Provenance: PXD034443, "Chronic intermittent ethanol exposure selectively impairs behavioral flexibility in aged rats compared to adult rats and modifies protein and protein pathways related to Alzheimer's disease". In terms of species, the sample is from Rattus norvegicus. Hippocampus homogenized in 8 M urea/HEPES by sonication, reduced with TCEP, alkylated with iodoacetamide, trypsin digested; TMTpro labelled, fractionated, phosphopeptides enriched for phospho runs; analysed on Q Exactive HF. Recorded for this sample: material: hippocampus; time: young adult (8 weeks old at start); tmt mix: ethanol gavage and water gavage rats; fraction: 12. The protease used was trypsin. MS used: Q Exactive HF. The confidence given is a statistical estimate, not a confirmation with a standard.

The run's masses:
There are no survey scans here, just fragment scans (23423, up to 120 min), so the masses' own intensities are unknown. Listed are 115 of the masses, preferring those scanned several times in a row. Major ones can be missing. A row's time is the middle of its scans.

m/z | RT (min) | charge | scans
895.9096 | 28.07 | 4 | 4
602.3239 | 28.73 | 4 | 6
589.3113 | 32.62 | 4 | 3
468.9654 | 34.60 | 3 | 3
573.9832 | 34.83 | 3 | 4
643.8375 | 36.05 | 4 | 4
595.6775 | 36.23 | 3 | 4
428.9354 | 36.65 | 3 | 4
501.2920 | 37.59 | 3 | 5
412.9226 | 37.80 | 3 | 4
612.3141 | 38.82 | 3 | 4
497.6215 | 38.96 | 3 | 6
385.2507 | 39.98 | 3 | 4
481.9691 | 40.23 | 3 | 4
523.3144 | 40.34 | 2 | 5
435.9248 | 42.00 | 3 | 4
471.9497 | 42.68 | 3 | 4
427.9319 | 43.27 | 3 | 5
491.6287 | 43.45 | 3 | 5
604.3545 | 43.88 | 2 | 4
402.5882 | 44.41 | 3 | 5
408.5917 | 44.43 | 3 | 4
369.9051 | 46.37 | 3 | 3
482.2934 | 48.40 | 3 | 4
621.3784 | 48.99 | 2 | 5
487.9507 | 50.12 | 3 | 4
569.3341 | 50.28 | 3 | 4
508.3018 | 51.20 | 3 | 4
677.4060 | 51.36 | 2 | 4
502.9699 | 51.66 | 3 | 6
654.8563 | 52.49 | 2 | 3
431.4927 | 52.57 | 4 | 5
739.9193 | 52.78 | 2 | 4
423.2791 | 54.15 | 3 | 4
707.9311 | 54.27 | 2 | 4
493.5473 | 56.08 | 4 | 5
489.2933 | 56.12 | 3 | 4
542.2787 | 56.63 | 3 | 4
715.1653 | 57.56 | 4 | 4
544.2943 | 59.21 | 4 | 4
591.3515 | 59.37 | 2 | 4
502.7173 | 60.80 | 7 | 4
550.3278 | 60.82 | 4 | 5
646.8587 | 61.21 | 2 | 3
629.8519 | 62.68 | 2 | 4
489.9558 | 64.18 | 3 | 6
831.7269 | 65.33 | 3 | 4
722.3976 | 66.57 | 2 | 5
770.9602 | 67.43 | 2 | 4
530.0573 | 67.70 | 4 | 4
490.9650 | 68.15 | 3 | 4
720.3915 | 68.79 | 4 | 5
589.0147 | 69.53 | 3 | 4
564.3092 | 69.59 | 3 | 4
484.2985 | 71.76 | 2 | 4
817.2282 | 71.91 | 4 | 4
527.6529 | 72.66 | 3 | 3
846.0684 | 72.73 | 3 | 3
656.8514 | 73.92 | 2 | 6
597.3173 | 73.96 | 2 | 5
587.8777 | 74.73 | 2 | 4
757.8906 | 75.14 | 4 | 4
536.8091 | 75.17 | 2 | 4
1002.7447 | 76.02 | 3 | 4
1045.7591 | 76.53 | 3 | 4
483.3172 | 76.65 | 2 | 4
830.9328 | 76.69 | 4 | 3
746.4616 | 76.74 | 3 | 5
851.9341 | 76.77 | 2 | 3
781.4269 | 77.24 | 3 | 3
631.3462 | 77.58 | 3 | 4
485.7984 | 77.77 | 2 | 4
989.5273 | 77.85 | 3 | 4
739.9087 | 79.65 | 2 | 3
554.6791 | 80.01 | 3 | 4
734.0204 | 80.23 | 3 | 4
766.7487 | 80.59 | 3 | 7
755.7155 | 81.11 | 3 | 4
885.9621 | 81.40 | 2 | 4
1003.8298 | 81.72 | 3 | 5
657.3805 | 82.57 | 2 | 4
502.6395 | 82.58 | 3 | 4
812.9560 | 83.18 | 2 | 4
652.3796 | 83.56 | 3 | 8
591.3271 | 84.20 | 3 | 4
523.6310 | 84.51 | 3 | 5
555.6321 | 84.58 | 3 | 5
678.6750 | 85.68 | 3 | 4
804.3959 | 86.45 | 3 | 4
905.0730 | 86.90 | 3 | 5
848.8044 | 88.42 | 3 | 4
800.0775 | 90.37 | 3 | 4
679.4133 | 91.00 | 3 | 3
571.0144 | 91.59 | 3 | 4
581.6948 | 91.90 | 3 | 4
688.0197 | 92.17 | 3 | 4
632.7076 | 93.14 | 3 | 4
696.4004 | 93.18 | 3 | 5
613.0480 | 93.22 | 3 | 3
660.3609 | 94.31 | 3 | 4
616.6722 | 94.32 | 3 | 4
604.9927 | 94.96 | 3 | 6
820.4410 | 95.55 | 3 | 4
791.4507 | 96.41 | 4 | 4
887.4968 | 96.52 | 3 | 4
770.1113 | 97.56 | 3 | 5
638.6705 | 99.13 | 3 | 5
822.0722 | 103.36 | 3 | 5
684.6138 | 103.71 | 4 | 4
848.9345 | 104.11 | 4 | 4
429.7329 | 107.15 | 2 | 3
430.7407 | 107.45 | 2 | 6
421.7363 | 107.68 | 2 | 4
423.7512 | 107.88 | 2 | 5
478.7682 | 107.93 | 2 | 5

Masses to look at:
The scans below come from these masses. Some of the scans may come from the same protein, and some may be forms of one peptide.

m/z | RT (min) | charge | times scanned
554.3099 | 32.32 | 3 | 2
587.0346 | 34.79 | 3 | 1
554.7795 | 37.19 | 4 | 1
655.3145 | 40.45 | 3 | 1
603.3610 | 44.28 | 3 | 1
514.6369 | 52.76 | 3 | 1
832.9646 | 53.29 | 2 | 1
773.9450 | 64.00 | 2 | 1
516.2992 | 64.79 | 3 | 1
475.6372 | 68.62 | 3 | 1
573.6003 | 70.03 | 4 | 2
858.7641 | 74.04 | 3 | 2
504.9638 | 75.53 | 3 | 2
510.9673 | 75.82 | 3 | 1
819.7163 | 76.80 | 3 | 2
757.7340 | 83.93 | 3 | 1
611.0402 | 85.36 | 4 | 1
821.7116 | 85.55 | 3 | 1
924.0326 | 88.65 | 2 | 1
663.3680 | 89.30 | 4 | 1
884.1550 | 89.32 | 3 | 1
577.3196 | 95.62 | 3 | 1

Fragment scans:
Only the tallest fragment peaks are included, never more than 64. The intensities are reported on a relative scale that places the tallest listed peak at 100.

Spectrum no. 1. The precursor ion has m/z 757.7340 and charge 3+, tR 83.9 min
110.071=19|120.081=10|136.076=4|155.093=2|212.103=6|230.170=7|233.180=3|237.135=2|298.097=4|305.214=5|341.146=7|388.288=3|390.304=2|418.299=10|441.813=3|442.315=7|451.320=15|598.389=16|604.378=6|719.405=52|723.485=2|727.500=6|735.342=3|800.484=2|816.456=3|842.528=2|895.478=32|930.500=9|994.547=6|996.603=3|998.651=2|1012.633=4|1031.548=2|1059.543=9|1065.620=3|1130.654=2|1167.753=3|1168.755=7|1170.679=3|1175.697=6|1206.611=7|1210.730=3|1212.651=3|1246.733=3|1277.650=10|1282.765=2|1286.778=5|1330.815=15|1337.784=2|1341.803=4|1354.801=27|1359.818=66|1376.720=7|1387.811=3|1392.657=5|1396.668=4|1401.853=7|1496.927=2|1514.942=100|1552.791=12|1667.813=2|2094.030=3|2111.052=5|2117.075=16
Candidate peptides:
1. (tmtpro)-LWDPNEFAVHC(cam)FK(tmtpro): 99%
Source protein: EFR3 homolog A (Efr3a, A0ABK0LXL3)
Peaks accounted for:
ion	m/z
imm H	110.071
imm F	120.081
cleaved tag	305.214
int(PNE)	341.146
a1	390.304
b1	418.299
y1	451.320
y2	598.389
b2	604.378
b3	719.405
b4	816.456
y4	895.478
b5	930.500
y5	994.547
a6	1031.548
b6	1059.543
b7	1206.611
y7	1212.651
b8	1277.650
b9	1376.720
y10	1552.791
y11	1667.813

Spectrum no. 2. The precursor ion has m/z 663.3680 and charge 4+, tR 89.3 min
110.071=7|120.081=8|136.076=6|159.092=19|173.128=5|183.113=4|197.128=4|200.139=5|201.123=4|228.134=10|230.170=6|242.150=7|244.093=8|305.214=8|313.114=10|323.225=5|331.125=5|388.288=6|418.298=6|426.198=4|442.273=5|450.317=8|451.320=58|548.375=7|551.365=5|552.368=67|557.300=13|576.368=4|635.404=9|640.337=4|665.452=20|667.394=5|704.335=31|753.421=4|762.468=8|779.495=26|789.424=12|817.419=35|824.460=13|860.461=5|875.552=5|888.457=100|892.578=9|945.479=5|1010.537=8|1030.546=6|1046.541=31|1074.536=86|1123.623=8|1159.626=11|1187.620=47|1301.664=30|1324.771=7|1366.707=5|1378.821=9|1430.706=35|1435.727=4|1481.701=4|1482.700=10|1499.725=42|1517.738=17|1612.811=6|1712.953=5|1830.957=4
Candidate peptides:
1. (tmtpro)-HDM(ox)LAWINESLQLNLTK(tmtpro): 99%
Source protein: Microtubule-associated protein RP/EB family member 1 (Mapre1, Q66HR2)
Peaks accounted for:
ion	m/z
imm H	110.071
imm W	159.092
int(SL-CO)	173.128
int(SL-H2O)	183.113
int(IN-CO)	200.139
int(SL)	201.123
int(IN)	228.134
int(LQ)	242.150
int(NE)	244.093
cleaved tag	305.214
int(NES-H2O)	313.114
int(NES)	331.125
b1	442.273
y1	451.320
y2	552.368
b2	557.300
b3-CH4SO	640.337
y3	665.452
b3	704.335
b4-CH4SO	753.421
y4-NH3	762.468
y4	779.495
a4	789.424
b4	817.419
b5-CH4SO	824.460
a5	860.461
y5-NH3	875.552
b5	888.457
y5	892.578
b6-CH4SO	1010.537
a6	1046.541
b6	1074.536
b7-CH4SO	1123.623
a7	1159.626
b7	1187.620
b8	1301.664
b9-CH4SO	1366.707
b9	1430.706
b10-H2O	1499.725
b10	1517.738
b11-H2O	1612.811

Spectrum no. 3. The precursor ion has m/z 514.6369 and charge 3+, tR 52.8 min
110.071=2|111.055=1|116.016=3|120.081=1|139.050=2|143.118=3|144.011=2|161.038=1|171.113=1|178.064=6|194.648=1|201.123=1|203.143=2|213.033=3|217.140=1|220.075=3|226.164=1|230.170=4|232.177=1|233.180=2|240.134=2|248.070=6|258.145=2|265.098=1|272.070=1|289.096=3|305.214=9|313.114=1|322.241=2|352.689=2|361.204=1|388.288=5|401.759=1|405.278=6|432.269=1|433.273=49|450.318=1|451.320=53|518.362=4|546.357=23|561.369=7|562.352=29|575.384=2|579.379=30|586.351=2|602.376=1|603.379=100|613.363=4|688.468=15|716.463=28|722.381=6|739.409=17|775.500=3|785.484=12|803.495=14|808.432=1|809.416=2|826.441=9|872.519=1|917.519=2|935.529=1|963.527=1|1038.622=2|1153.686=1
Candidate peptides:
1. (tmtpro)-QLGLSC(cam)QK(tmtpro): 99%
Source protein: Aminoacylase-1A (Acy1a, Q6AYS7)
Peaks accounted for:
ion	m/z
int(LG-CO)	143.118
int(LG)	171.113
int(LS)	201.123
int(SC(cam)-CO)	220.075
y1++	226.164
int(GLS-H2O)	240.134
int(SC(cam))	248.070
int(GLS)	258.145
int(C(cam)Q)	289.096
cleaved tag	305.214
a1	405.278
b1	433.273
y1	451.320
a2	518.362
b2	546.357
y2-H2O	561.369
y2-NH3	562.352
a3	575.384
y2	579.379
b3-NH3	586.351
b3	603.379
a4	688.468
b4	716.463
y3-NH3	722.381
y3	739.409
a5	775.500
b5-H2O	785.484
b5	803.495
y4-H2O	808.432
y4-NH3	809.416
y4	826.441
a6	935.529
b6	963.527

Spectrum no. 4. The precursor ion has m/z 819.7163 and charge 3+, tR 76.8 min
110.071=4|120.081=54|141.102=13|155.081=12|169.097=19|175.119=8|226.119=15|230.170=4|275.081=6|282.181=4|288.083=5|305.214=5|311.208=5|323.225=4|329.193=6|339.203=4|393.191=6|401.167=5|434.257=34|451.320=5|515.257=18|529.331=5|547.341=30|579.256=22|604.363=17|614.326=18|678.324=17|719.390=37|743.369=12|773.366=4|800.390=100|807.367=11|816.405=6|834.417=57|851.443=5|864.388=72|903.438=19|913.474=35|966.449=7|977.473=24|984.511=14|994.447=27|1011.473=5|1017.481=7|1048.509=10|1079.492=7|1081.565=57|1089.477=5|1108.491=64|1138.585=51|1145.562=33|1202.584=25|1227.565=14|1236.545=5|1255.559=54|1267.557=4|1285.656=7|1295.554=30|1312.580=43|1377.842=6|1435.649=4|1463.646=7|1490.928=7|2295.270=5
Candidate peptides:
1. (tmtpro)-ELGDDC(cam)NFGPALGEVGEAM(ox)R: 99%
Source protein: Endophilin-A1 (Sh3gl2, O35179)
Peaks accounted for:
ion	m/z
imm F	120.081
int(PA-CO)	141.102
int(GP)	155.081
int(PA)	169.097
y1	175.119
int(GPA)	226.119
int(C(cam)N)	275.081
int(PAL)	282.181
int(GDD)	288.083
cleaved tag	305.214
y3-CH4SO	329.193
int(GPAL)	339.203
y3	393.191
int(LGDD)	401.167
b1	434.257
y5-CH4SO	515.257
b2-H2O	529.331
b2	547.341
y5	579.256
b3	604.363
y6-CH4SO	614.326
y6	678.324
b4	719.390
y7-CH4SO	743.369
y8-CH4SO	800.390
y7	807.367
b5-H2O	816.405
b5	834.417
y8	864.388
y9-CH4SO	913.474
a6	966.449
y9	977.473
y10-CH4SO	984.511
b6	994.447
y10	1048.509
y11-CH4SO	1081.565
b7	1108.491
y12-CH4SO	1138.585
y11	1145.562
y12	1202.584
a8	1227.565
b8	1255.559
y13-CH4SO	1285.656
b9-NH3	1295.554
b9	1312.580
b11-NH3	1463.646

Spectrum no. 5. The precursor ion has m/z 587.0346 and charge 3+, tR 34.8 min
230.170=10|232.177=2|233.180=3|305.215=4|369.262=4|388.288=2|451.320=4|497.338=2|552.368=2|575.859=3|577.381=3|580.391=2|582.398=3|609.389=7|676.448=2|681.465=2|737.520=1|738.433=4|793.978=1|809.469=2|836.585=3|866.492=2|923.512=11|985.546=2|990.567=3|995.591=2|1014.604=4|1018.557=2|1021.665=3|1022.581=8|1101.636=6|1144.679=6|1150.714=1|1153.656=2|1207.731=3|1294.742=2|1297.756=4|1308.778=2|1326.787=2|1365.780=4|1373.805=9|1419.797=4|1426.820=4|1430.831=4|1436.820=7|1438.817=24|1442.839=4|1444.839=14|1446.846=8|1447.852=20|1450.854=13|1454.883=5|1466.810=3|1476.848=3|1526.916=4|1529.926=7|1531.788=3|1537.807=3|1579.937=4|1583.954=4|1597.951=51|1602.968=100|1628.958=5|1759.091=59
Candidate peptides:
1. (tmtpro)-K(tmtpro)VGGAEGTK(tmtpro): 90%
Source protein: Endophilin-A1 (Sh3gl2, O35179) (or a close relative)
Peaks accounted for:
ion	m/z
cleaved tag	305.215
b1++	369.262
y1	451.320
y2	552.368
b6++	575.859
y3	609.389
b1	737.520
y4	738.433
y5	809.469
b2	836.585
y6	866.492
y7	923.512
b5	1021.665
y8	1022.581
b6	1150.714
b7	1207.731
b8	1308.778
parent	1759.091

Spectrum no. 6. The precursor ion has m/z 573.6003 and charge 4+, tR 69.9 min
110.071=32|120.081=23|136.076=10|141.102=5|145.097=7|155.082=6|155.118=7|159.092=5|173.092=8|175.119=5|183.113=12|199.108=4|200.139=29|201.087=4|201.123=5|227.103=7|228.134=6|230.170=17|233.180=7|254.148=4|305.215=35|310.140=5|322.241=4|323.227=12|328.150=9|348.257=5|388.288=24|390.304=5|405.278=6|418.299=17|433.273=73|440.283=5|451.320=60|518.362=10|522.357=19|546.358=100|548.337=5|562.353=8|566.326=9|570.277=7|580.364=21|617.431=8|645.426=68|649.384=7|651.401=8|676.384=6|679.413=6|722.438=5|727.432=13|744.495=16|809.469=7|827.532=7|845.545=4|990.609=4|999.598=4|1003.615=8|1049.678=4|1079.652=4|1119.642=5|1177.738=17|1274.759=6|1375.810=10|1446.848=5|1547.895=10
Candidate peptides:
1. (tmtpro)-QLVVTATDK(tmtpro)FEK(tmtpro): 99%
Source protein: Rho GTPase-activating protein 5 (Arhgap5, A6HBI5)
Peaks accounted for:
ion	m/z
imm F	120.081
int(TA-CO)	145.097
int(TA-H2O)	155.082
int(TA)	173.092
int(VT-H2O)	183.113
int(VT)	201.123
cleaved tag	305.215
a1	405.278
b1	433.273
y1	451.320
a2	518.362
b2	546.358
int(DK(tmtpro))	548.337
y2-H2O	562.353
y2	580.364
a3	617.431
b3	645.426
int(TDK(tmtpro))	649.384
y3	727.432
b4	744.495
b5-H2O	827.532
b5	845.545
y5	1274.759
y6	1375.810
y7	1446.848
y8	1547.895

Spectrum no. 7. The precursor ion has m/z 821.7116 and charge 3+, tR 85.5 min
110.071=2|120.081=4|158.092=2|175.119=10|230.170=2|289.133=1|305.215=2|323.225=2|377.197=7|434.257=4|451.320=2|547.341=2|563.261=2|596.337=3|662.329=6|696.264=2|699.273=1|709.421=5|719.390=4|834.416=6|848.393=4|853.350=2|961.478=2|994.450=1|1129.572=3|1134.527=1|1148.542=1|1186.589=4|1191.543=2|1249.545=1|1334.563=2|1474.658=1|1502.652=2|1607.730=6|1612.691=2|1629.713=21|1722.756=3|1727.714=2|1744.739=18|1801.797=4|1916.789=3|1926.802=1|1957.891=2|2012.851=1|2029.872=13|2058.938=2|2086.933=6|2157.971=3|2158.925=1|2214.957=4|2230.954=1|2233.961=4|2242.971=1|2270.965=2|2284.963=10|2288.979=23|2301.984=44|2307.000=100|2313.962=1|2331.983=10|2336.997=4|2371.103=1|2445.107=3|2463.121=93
Candidate peptides: no confident match

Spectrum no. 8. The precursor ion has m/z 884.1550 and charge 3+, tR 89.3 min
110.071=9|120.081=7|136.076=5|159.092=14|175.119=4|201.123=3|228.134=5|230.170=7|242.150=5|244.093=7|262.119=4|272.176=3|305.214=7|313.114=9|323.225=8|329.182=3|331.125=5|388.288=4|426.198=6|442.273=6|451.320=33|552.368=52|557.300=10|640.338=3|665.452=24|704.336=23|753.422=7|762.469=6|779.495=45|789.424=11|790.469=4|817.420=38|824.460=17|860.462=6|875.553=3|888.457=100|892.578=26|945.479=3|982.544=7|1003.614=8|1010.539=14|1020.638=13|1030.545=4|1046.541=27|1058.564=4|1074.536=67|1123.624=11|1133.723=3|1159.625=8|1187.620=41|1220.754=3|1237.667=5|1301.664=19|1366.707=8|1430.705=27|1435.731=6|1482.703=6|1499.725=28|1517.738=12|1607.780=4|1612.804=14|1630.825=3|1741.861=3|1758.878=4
Same neutral mass as scan 2, at another charge and at about the same time. Shared peaks include that scan's b8, b9, b10, y1, y2, y3, y4 and y5.
Candidate peptides:
1. (tmtpro)-HDM(ox)LAWINESLQLNLTK(tmtpro): 99%
Source protein: Microtubule-associated protein RP/EB family member 1 (Mapre1, Q66HR2)
Peaks accounted for:
ion	m/z
imm H	110.071
imm W	159.092
int(SL)	201.123
int(IN)	228.134
int(LQ)	242.150
int(NE)	244.093
cleaved tag	305.214
int(NES-H2O)	313.114
int(SLQ)	329.182
int(NES)	331.125
b1	442.273
y1	451.320
y2	552.368
b2	557.300
b3-CH4SO	640.338
y3	665.452
b3	704.336
b4-CH4SO	753.422
y4-NH3	762.469
y4	779.495
a4	789.424
b4	817.420
b5-CH4SO	824.460
a5	860.462
y5-NH3	875.553
b5	888.457
y5	892.578
y6-NH3	1003.614
b6-CH4SO	1010.539
y6	1020.638
a6	1046.541
b6	1074.536
b7-CH4SO	1123.624
y7	1133.723
a7	1159.625
b7	1187.620
y8	1220.754
b8-CH4SO	1237.667
b8	1301.664
b9-CH4SO	1366.707
b9	1430.705
b10-H2O	1499.725
b10	1517.738
b11-H2O	1612.804
b11	1630.825
b12-NH3	1741.861
b12	1758.878

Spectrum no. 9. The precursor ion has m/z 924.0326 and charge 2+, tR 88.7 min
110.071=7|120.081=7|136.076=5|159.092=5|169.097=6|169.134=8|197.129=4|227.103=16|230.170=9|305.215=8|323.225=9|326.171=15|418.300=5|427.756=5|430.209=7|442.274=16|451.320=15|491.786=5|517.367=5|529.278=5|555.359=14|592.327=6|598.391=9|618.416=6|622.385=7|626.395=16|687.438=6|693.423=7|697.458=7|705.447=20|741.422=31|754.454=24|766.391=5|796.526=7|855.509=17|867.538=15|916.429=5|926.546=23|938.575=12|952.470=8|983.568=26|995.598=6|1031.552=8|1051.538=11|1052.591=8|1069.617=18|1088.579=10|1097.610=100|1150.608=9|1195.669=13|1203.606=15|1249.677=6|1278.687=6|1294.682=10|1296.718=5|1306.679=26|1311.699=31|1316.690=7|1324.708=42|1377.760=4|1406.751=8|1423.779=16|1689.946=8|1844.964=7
Candidate peptides:
1. (tmtpro)-ATN(deam)SSWVVVFK(tmtpro): 85%
Source protein: Clathrin coat assembly protein AP180 (Snap91, Q05140)
Peaks accounted for:
ion	m/z
imm F	120.081
imm W	159.092
cleaved tag	305.215
y1	451.320
b3	592.327
y2	598.391
y3	697.458
b5	766.391
y4	796.526
b6	952.470
b7	1051.538
b8	1150.608
b9	1249.677

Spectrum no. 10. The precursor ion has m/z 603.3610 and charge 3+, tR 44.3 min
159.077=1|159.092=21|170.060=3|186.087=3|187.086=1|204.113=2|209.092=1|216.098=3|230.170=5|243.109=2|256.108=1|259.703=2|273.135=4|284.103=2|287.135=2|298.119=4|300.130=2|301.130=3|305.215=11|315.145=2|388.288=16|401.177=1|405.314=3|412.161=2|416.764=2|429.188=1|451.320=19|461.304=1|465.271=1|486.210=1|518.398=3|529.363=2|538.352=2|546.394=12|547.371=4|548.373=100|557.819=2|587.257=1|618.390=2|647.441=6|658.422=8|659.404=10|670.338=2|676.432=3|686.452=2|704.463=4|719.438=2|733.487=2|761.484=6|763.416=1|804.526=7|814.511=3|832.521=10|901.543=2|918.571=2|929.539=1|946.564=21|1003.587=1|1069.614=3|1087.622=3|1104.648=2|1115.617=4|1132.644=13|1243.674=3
Candidate peptides:
1. (tmtpro)-KLTGGANWQPK(tmtpro): 55%
2. K(tmtpro)LTGGANWQPK(tmtpro): 40%
Source protein: Clathrin coat assembly protein AP180 (Snap91, Q05140)
Peaks accounted for under the best match:
ion	m/z
int(TG)	159.077
imm W	159.092
int(AN)	186.087
int(TGG)	216.098
int(GAN)	243.109
int(NW-CO)	273.135
int(TGGA)	287.135
int(GGAN)	300.130
int(NW)	301.130
cleaved tag	305.215
int(WQ)	315.145
a1	405.314
b6++	416.764
int(NWQ)	429.188
y1	451.320
b7-NH3++	465.271
a2	518.398
b2-NH3	529.363
b2	546.394
y2	548.373
b8-H2O++	557.819
b3	647.441
y3-H2O	658.422
y3-NH3	659.404
y3	676.432
b4-H2O	686.452
b4	704.463
a5	733.487
b5	761.484
a6	804.526
b6-H2O	814.511
b6	832.521
a7	918.571
b7-NH3	929.539
b7	946.564
a8	1104.648
b8-NH3	1115.617
b8	1132.644
b9-NH3	1243.674

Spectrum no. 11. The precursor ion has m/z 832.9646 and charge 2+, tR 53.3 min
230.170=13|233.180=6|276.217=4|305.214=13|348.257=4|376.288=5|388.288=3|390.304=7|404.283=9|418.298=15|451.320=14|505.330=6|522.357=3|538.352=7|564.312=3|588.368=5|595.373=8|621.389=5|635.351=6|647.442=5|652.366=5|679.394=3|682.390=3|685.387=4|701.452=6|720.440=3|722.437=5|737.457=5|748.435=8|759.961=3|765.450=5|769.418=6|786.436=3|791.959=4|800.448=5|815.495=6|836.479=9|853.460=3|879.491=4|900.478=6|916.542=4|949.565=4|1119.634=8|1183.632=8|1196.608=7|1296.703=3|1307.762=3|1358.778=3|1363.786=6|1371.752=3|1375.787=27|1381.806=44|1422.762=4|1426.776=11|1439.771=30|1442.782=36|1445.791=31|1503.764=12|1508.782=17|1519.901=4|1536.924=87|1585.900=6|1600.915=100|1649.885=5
Candidate peptides:
1. (tmtpro)-LSM(ox)INTM(ox)SK(tmtpro): 90%
Source protein: Endophilin-A1 (Sh3gl2, O35179)
Peaks accounted for:
ion	m/z
cleaved tag	305.214
a1	390.304
b1	418.298
y1	451.320
b2	505.330
y2	538.352
b3-CH4SO	588.368
y3-CH4SO	621.389
b3	652.366
y3	685.387
b4-CH4SO	701.452
y4-CH4SO	722.437
a4	737.457
b4	765.450
y4	786.436
b5-CH4SO	815.495
y5-CH4SO	836.479
b5	879.491
y5	900.478
b6-CH4SO	916.542
y6-CH4SO	949.565
y8-CH4SO	1183.632
b8-H2O	1196.608
Likely interfering peptide: (tmtpro)-VC(cam)ALM(ox)SC(cam)AK(tmtpro)/2 at m/z 832.44, with y2 522.357, b2 564.312, b3 635.351, y3 682.390, b4 748.435, y4 769.418

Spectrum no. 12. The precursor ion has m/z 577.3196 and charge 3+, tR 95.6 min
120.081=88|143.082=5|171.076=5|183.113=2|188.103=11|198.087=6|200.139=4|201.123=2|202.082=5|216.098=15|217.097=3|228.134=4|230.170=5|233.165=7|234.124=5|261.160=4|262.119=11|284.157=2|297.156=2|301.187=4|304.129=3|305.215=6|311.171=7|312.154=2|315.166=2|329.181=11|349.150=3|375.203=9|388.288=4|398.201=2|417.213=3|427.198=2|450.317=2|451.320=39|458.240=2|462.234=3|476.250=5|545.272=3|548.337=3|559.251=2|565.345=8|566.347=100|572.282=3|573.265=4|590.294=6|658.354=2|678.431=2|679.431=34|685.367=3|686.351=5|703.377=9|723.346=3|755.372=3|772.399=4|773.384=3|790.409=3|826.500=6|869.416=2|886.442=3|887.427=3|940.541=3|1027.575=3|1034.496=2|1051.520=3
Candidate peptides:
1. NTLFNLSNFLDK(tmtpro): 99%
Source protein: Clathrin coat assembly protein AP180 (Snap91, Q05140) (or a close relative)
Peaks accounted for:
ion	m/z
imm F	120.081
int(LS-H2O)	183.113
a2	188.103
b2-H2O	198.087
int(NL-CO)	200.139
int(LS)	201.123
int(SN)	202.082
b2	216.098
int(NL)	228.134
int(LF-CO)	233.165
int(FN-CO)	234.124
int(LF)	261.160
int(FN)	262.119
int(NLS-H2O)	297.156
a3	301.187
cleaved tag	305.215
b3-H2O	311.171
b3-NH3	312.154
int(NLS)	315.166
b3	329.181
int(SNF)	349.150
int(LFN)	375.203
y1	451.320
b4-H2O	458.240
int(FNLS)	462.234
b4	476.250
y2-H2O	548.337
y2	566.347
b5-H2O	572.282
b5-NH3	573.265
b5	590.294
y3	679.431
b6-H2O	685.367
b6-NH3	686.351
b6	703.377
b7-H2O	772.399
b7-NH3	773.384
b7	790.409
y4	826.500
b8-H2O	886.442
b8-NH3	887.427
y5	940.541
y6	1027.575
b9-NH3	1034.496
b9	1051.520

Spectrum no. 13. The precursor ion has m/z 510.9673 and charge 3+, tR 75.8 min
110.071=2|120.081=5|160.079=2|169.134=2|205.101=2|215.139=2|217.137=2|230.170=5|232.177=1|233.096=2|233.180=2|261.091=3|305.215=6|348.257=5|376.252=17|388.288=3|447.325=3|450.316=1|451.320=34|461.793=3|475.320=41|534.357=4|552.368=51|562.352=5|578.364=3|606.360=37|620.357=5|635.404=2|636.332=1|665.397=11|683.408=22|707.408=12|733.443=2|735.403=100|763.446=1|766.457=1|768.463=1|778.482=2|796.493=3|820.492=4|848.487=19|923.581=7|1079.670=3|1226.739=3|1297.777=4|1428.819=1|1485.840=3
Candidate peptides:
1. (tmtpro)-AVMEIMTK(tmtpro): 99%
Source protein: Endophilin-A1 (Sh3gl2, O35179)
Peaks accounted for:
ion	m/z
int(MT-CO)	205.101
int(MT)	233.096
int(ME)	261.091
cleaved tag	305.215
a1	348.257
b1	376.252
a2	447.325
y1	451.320
b2	475.320
y2-H2O	534.357
y2	552.368
a3	578.364
b3	606.360
y3-H2O	665.397
y3	683.408
a4	707.408
b4	735.403
y4-H2O	778.482
y4	796.493
a5	820.492
b5	848.487

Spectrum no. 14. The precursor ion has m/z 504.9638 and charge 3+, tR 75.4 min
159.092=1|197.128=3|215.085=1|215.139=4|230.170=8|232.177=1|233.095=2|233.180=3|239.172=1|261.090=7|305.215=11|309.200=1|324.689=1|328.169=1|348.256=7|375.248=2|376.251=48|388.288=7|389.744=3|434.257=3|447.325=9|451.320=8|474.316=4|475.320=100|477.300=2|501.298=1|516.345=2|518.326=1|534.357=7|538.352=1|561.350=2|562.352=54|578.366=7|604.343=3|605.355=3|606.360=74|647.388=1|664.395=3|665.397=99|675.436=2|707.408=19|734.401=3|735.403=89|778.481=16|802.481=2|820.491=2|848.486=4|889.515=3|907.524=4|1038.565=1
Compared with scan 13, this peptide measures about 18.01 Da lighter. The peaks in common include that scan's b1, b2, b3, b4, b5 and y1. Moved by the same mass: scan 13's y2 to 534.357, y3 to 665.397, y4 to 778.481.
Candidate peptides:
1. (tmtpro)-AVMEIMT(-h2o)K(tmtpro): 90%
Source protein: Endophilin-A1 (Sh3gl2, O35179)
Peaks accounted for:
ion	m/z
int(MT(-h2o))	215.085
int(ME-CO)	233.095
int(ME)	261.090
cleaved tag	305.215
y3-NH3++	324.689
int(IMT(-h2o))	328.169
a1	348.256
b1	376.251
y4++	389.744
a2	447.325
y1	451.320
b2	475.320
y2-H2O	516.345
y2	534.357
a3	578.366
b3	606.360
y3-H2O	647.388
y3	665.397
a4	707.408
b4	735.403
y4	778.481
a5	820.491
b5	848.486
y5-H2O	889.515
y5	907.524
y6	1038.565

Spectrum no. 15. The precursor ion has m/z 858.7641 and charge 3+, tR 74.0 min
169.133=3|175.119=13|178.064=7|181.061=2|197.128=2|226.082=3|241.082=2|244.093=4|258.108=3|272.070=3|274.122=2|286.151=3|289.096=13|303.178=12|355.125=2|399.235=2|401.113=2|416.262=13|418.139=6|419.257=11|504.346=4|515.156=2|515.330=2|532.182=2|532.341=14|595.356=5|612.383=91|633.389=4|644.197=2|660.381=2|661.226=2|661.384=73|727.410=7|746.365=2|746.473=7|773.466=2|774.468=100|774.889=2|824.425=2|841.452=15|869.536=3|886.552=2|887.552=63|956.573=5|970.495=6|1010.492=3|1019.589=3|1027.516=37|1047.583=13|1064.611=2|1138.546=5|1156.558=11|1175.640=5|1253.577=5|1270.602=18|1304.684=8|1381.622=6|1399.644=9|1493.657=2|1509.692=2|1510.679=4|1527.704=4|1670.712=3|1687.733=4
Candidate peptides:
1. (tmtpro)-NIELIC(cam)QENEGENDPVLQR: 99%
Source protein: Microtubule-associated protein RP/EB family member 1 (Mapre1, Q66HR2)
Peaks accounted for:
ion	m/z
int(PV-CO)	169.133
y1	175.119
int(PV)	197.128
int(EN-H2O)	226.082
int(EN)	244.093
int(QE)	258.108
int(IC(cam))	274.122
y2-NH3	286.151
int(C(cam)Q)	289.096
y2	303.178
y3-NH3	399.235
y3	416.262
int(C(cam)QE)	418.139
b1	419.257
a2	504.346
y4	515.330
int(C(cam)QEN)	532.182
b2	532.341
y5-NH3	595.356
y5	612.383
a3	633.389
b3	661.384
y6	727.410
a4	746.473
b4	774.468
y7-NH3	824.425
y7	841.452
b5-H2O	869.536
b5	887.552
y8	970.495
y9-NH3	1010.492
a6	1019.589
y9	1027.516
b6	1047.583
y10-H2O	1138.546
y10	1156.558
b7	1175.640
y11-NH3	1253.577
y11	1270.602
b8	1304.684
y12-H2O	1381.622
y12	1399.644
y13-H2O	1509.692
y13-NH3	1510.679
y13	1527.704
y14-NH3	1670.712
y14	1687.733

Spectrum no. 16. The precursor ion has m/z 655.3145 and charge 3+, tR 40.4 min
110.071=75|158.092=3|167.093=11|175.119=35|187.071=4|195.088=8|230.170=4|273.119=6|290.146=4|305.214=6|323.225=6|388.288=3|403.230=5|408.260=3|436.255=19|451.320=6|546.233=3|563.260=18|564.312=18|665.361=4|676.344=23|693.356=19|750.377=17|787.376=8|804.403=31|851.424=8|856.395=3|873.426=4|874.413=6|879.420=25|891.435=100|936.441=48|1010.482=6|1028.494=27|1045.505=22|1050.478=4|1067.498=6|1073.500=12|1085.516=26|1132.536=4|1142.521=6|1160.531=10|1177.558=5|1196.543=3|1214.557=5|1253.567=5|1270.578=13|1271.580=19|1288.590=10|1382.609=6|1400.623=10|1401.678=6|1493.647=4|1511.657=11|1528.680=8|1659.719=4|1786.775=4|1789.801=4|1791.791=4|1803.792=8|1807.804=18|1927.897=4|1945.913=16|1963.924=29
Candidate peptides:
1. (tmtpro)-MQEGEGHSQLC(cam)LDR: 99%
Source protein: General transcription factor 3C polypeptide 2 (Gtf3c2, A0A8I6A405)
Peaks accounted for:
ion	m/z
imm H	110.071
y1-NH3	158.092
int(GH-CO)	167.093
y1	175.119
int(EG)	187.071
int(GH)	195.088
y2-NH3	273.119
y2	290.146
cleaved tag	305.214
y3	403.230
a1	408.260
b1	436.255
y4-NH3	546.233
y4	563.260
b2	564.312
a3	665.361
y5	676.344
b3	693.356
b4	750.377
y6-NH3	787.376
y6	804.403
a5	851.424
y7-H2O	873.426
y7-NH3	874.413
b5	879.420
y7	891.435
b6	936.441
y8-H2O	1010.482
y8	1028.494
a7	1045.505
y9-H2O	1067.498
b7	1073.500
y9	1085.516
a8	1132.536
b8-H2O	1142.521
b8	1160.531
y10-H2O	1196.543
y10	1214.557
y11-H2O	1253.567
b9-H2O	1270.578
y11	1271.580
b9	1288.590
y12-H2O	1382.609
y12	1400.623
b10	1401.678
y13-NH3	1511.657
y13	1528.680
b13	1789.801
parent	1963.924

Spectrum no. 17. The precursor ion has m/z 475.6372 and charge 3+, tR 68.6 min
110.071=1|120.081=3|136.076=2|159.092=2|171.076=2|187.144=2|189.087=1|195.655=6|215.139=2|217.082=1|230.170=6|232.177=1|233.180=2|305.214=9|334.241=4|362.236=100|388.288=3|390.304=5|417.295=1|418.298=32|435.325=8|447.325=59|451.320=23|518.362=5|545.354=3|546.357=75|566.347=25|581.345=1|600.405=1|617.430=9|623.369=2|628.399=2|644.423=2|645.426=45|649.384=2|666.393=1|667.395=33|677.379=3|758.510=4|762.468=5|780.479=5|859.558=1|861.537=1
Candidate peptides:
1. (tmtpro)-IQVLTDK(tmtpro): 50%
2. (tmtpro)-LQVLTDK(tmtpro): 50%
Source protein: Endothelin-converting enzyme-like 1 (Ecel1, Q9JHL3)
Peaks accounted for under the best match:
ion	m/z
int(LT-CO)	187.144
int(TD-CO)	189.087
int(LT)	215.139
int(TD)	217.082
cleaved tag	305.214
a1	390.304
b1	418.298
y1	451.320
a2	518.362
b2	546.357
y2	566.347
a3	617.430
b3-NH3	628.399
b3	645.426
y3-H2O	649.384
y3	667.395
b4	758.510
y4-H2O	762.468
y4	780.479
b5	859.558
y5-H2O	861.537

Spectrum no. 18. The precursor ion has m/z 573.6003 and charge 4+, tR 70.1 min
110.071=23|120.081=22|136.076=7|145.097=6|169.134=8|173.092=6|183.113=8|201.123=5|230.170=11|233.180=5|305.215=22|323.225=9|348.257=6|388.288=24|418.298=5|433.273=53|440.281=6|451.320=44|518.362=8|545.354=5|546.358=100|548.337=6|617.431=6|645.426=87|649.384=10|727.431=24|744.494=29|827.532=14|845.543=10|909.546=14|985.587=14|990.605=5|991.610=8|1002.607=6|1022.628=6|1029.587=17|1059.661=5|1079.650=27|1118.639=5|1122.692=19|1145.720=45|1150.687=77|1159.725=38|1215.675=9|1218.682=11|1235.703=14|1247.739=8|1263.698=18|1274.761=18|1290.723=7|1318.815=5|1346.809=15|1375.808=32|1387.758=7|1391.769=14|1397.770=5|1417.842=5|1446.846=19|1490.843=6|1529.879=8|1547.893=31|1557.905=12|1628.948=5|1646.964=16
Same precursor as scan 6 and at about the same time. Shared peaks include scan 6's b4, b5, y1, y3, y5, y6, y7 and y8.
Candidate peptides:
1. (tmtpro)-QLVVTATDK(tmtpro)FEK(tmtpro): 99%
Source protein: Rho GTPase-activating protein 5 (Arhgap5, A6HBI5)
Peaks accounted for:
ion	m/z
imm F	120.081
int(TA-CO)	145.097
int(TA)	173.092
int(VT-H2O)	183.113
int(VT)	201.123
cleaved tag	305.215
b1	433.273
y1	451.320
a2	518.362
b2	546.358
int(DK(tmtpro))	548.337
a3	617.431
b3	645.426
int(TDK(tmtpro))	649.384
y3	727.431
b4	744.494
b5-H2O	827.532
b5	845.543
y4	1159.725
y5	1274.761
y6	1375.808
y7	1446.846
y8-H2O	1529.879
y8	1547.893
y9-H2O	1628.948
y9	1646.964

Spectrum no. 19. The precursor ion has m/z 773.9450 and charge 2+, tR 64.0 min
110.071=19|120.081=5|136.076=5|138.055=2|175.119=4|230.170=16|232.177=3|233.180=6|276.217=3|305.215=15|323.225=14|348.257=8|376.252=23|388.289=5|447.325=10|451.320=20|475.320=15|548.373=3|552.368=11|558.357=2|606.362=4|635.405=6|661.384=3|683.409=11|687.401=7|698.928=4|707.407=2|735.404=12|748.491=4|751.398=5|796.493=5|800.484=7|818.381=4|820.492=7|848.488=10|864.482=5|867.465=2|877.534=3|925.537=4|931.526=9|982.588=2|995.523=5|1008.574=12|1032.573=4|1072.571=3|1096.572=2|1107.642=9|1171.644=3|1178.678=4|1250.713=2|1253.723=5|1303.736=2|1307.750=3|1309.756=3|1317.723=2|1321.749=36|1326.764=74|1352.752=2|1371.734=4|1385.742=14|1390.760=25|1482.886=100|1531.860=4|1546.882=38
Compared with scan 13, this peptide measures about 16.00 Da heavier. The peaks in common include scan 13's b1, b2, y1, y2, y3 and y4. Moved by the same mass: scan 13's b4 to 751.398, b5 to 864.482.
Candidate peptides:
1. (tmtpro)-AVM(ox)EIMTK(tmtpro): 99%
Source protein: Endophilin-A1 (Sh3gl2, O35179)
Peaks accounted for:
ion	m/z
cleaved tag	305.215
a1	348.257
b1	376.252
a2	447.325
y1	451.320
b2	475.320
y2	552.368
b3-CH4SO	558.357
y3	683.409
b4-CH4SO	687.401
b4	751.398
y4	796.493
b5-CH4SO	800.484
b5	864.482
y5	925.537
b6-CH4SO	931.526
b6	995.523
y6-CH4SO	1008.574
b7-CH4SO	1032.573
y6	1072.571
b7	1096.572
y7-CH4SO	1107.642
y7	1171.644
parent	1546.882

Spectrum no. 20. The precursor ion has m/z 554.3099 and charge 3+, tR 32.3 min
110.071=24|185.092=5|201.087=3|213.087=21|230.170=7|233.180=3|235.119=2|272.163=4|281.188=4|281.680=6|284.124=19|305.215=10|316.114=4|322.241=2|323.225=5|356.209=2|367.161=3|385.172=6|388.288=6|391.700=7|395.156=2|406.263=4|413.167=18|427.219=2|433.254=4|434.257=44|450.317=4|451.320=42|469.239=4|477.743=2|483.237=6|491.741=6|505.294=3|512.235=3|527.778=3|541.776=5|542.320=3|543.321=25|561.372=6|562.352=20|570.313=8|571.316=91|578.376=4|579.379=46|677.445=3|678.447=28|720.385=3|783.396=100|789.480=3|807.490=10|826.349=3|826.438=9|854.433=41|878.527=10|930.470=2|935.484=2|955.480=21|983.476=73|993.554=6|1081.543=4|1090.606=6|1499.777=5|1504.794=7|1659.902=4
Candidate peptides:
1. (tmtpro)-EHPDAEVQK(tmtpro): 99%
Source protein: Thiopurine S-methyltransferase (Tpmt, Q9Z0T0)
Peaks accounted for:
ion	m/z
imm H	110.071
int(PD-CO)	185.092
int(AE)	201.087
int(PD)	213.087
int(HP)	235.119
y2-NH3++	281.680
int(PDA)	284.124
cleaved tag	305.215
int(DAE)	316.114
a1	406.263
int(PDAE)	413.167
b1	434.257
y1	451.320
b6-H2O++	483.237
int(PDAEV)	512.235
b7++	541.776
a2	543.321
y2-H2O	561.372
y2-NH3	562.352
b2	571.316
y2	579.379
y3	678.447
b4	783.396
y4-H2O	789.480
y4	807.490
a5	826.438
b5	854.433
y5	878.527
a6	955.480
b6	983.476
y6	993.554
y7	1090.606

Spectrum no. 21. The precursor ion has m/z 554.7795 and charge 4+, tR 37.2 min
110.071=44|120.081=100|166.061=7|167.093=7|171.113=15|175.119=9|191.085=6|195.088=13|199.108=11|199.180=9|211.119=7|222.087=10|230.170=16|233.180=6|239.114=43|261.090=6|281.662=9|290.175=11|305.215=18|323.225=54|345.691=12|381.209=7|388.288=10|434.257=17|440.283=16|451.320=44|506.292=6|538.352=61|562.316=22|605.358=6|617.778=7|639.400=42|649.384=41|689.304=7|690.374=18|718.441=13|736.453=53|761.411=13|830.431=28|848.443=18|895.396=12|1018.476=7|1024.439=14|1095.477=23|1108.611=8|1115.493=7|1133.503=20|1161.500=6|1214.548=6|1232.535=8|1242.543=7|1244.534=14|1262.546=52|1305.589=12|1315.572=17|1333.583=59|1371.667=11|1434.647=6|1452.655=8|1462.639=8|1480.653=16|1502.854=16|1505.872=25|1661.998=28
Candidate peptides:
1. (tmtpro)-THSDASDDEAFPTSK(tmtpro): 99%
Source protein: Rho GTPase-activating protein 5 (Arhgap5, A6HBI5)
Peaks accounted for:
ion	m/z
imm H	110.071
imm F	120.081
int(PT-CO)	171.113
int(PT)	199.108
cleaved tag	305.215
y1	451.320
y2	538.352
y3	639.400
y4-H2O	718.441
y4	736.453
b7	1018.476
b8-H2O	1115.493
b8	1133.503
b9-H2O	1244.534
b9	1262.546
a10	1305.589
b10-H2O	1315.572
b10	1333.583
a11	1452.655
b11-H2O	1462.639
b11	1480.653

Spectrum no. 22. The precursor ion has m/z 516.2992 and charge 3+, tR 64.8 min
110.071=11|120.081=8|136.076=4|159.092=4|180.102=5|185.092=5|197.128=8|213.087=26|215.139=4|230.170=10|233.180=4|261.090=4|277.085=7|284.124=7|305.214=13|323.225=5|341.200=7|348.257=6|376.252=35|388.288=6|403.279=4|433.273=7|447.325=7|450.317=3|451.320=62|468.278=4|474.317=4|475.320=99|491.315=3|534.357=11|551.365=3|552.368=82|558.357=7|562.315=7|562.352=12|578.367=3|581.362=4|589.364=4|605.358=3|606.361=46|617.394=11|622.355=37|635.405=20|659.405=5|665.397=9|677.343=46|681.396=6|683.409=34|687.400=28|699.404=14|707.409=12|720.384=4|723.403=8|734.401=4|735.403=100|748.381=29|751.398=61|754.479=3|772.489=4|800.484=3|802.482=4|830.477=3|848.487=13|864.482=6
The same neutral mass as scan 19, at another charge. A modification may sit on another residue here, which would move the fragments between the two sites. The peaks in common include that scan's b1, b2, y1 and y2.
Candidate peptides:
1. (tmtpro)-AVMEIM(ox)TK(tmtpro): 90%
2. (tmtpro)-AVM(ox)EIMTK(tmtpro): 5%
Source protein: Endophilin-A1 (Sh3gl2, O35179)
Peaks accounted for under the best match:
ion	m/z
int(ME)	261.090
cleaved tag	305.214
y3-H2O++	341.200
a1	348.257
b1	376.252
a2	447.325
y1	451.320
b2	475.320
y2-H2O	534.357
y2	552.368
a3	578.367
b3	606.361
y3-CH4SO	635.405
y3-H2O	681.396
y3	699.404
a4	707.409
b4	735.403
b5-H2O	830.477
b5	848.487

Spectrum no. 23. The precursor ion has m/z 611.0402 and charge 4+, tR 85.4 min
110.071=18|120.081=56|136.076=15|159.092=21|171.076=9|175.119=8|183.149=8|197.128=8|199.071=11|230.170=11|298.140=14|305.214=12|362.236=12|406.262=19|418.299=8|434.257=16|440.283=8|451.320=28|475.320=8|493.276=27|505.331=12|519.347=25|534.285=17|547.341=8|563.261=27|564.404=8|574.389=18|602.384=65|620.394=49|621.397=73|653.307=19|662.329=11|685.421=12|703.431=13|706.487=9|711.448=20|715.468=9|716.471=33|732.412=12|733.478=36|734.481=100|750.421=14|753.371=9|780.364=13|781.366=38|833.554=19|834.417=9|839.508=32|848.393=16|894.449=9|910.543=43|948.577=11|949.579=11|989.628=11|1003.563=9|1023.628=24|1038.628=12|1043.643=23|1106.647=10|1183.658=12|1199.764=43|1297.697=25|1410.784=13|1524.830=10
Compared with scan 4, the neutral mass is about 16.00 Da lighter. Recurring here: scan 4's b1, b2, b5 and y1. Moved by the same mass: that scan's y5 to 563.261, y6 to 662.329, y8 to 848.393.
Candidate peptides:
1. (tmtpro)-ELGDDC(cam)NFGPALGEVGEAMR: 90%
Source protein: Endophilin-A1 (Sh3gl2, O35179)
Peaks accounted for:
ion	m/z
imm F	120.081
y1	175.119
cleaved tag	305.214
a1	406.262
b1	434.257
a2	519.347
b2	547.341
y5	563.261
y6	662.329
b5	834.417
y8	848.393

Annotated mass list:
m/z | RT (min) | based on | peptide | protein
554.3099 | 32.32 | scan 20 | (tmtpro)-EHPDAEVQK(tmtpro) | Tpmt
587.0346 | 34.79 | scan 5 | (tmtpro)-K(tmtpro)VGGAEGTK(tmtpro) | Sh3gl2 (or a close relative)
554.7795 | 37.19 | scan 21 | (tmtpro)-THSDASDDEAFPTSK(tmtpro) | Arhgap5
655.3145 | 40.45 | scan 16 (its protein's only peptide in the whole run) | (tmtpro)-MQEGEGHSQLC(cam)LDR | Gtf3c2 (rests on one peptide)
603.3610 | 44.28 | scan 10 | (tmtpro)-KLTGGANWQPK(tmtpro) (site uncertain) | Snap91
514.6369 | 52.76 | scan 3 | (tmtpro)-QLGLSC(cam)QK(tmtpro) | Acy1a
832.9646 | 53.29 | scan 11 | (tmtpro)-LSM(ox)INTM(ox)SK(tmtpro) | Sh3gl2
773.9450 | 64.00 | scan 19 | (tmtpro)-AVM(ox)EIMTK(tmtpro) | Sh3gl2
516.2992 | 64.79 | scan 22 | (tmtpro)-AVMEIM(ox)TK(tmtpro) (site uncertain) | Sh3gl2
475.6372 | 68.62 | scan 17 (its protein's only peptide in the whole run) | (tmtpro)-IQVLTDK(tmtpro) (I or L uncertain) | Ecel1 (rests on one peptide)
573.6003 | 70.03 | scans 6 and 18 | (tmtpro)-QLVVTATDK(tmtpro)FEK(tmtpro) | Arhgap5
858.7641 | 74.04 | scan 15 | (tmtpro)-NIELIC(cam)QENEGENDPVLQR | Mapre1
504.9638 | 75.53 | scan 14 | (tmtpro)-AVMEIMT(-h2o)K(tmtpro) | Sh3gl2
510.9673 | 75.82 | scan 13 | (tmtpro)-AVMEIMTK(tmtpro) | Sh3gl2
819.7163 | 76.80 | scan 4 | (tmtpro)-ELGDDC(cam)NFGPALGEVGEAM(ox)R | Sh3gl2
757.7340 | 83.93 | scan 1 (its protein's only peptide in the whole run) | (tmtpro)-LWDPNEFAVHC(cam)FK(tmtpro) | Efr3a (rests on one peptide)
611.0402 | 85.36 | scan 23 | (tmtpro)-ELGDDC(cam)NFGPALGEVGEAMR | Sh3gl2
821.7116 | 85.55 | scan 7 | no label | -
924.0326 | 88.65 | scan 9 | (tmtpro)-ATN(deam)SSWVVVFK(tmtpro) | Snap91
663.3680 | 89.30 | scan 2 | (tmtpro)-HDM(ox)LAWINESLQLNLTK(tmtpro) | Mapre1
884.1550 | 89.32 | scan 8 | (tmtpro)-HDM(ox)LAWINESLQLNLTK(tmtpro) | Mapre1
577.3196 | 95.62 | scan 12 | NTLFNLSNFLDK(tmtpro) | Snap91 (or a close relative)

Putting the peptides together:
- Scans 2, 8 and 15: 2 peptides of Microtubule-associated protein RP/EB family member 1 (Mapre1, Q66HR2). These scans cover residues 18-34 and 223-241 of its 268 residues.
- Scans 4, 5, 11, 13, 14, 19, 22 and 23: 4 peptides of Endophilin-A1 (Sh3gl2, O35179). These scans cover residues 20-28, 46-53, 68-76 and 103-122 of its 352 residues. 1 of the peptides could also come from a close relative.
- Scans 6, 18 and 21: 2 peptides of Rho GTPase-activating protein 5 (Arhgap5, A6HBI5). These scans cover residues 267-278 and 1172-1186 of its 1503 residues.
- Scans 9, 10 and 12: 3 peptides of Clathrin coat assembly protein AP180 (Snap91, Q05140). These scans cover residues 67-77, 101-112 and 800-810 of its 915 residues. 1 of the peptides could also come from a close relative.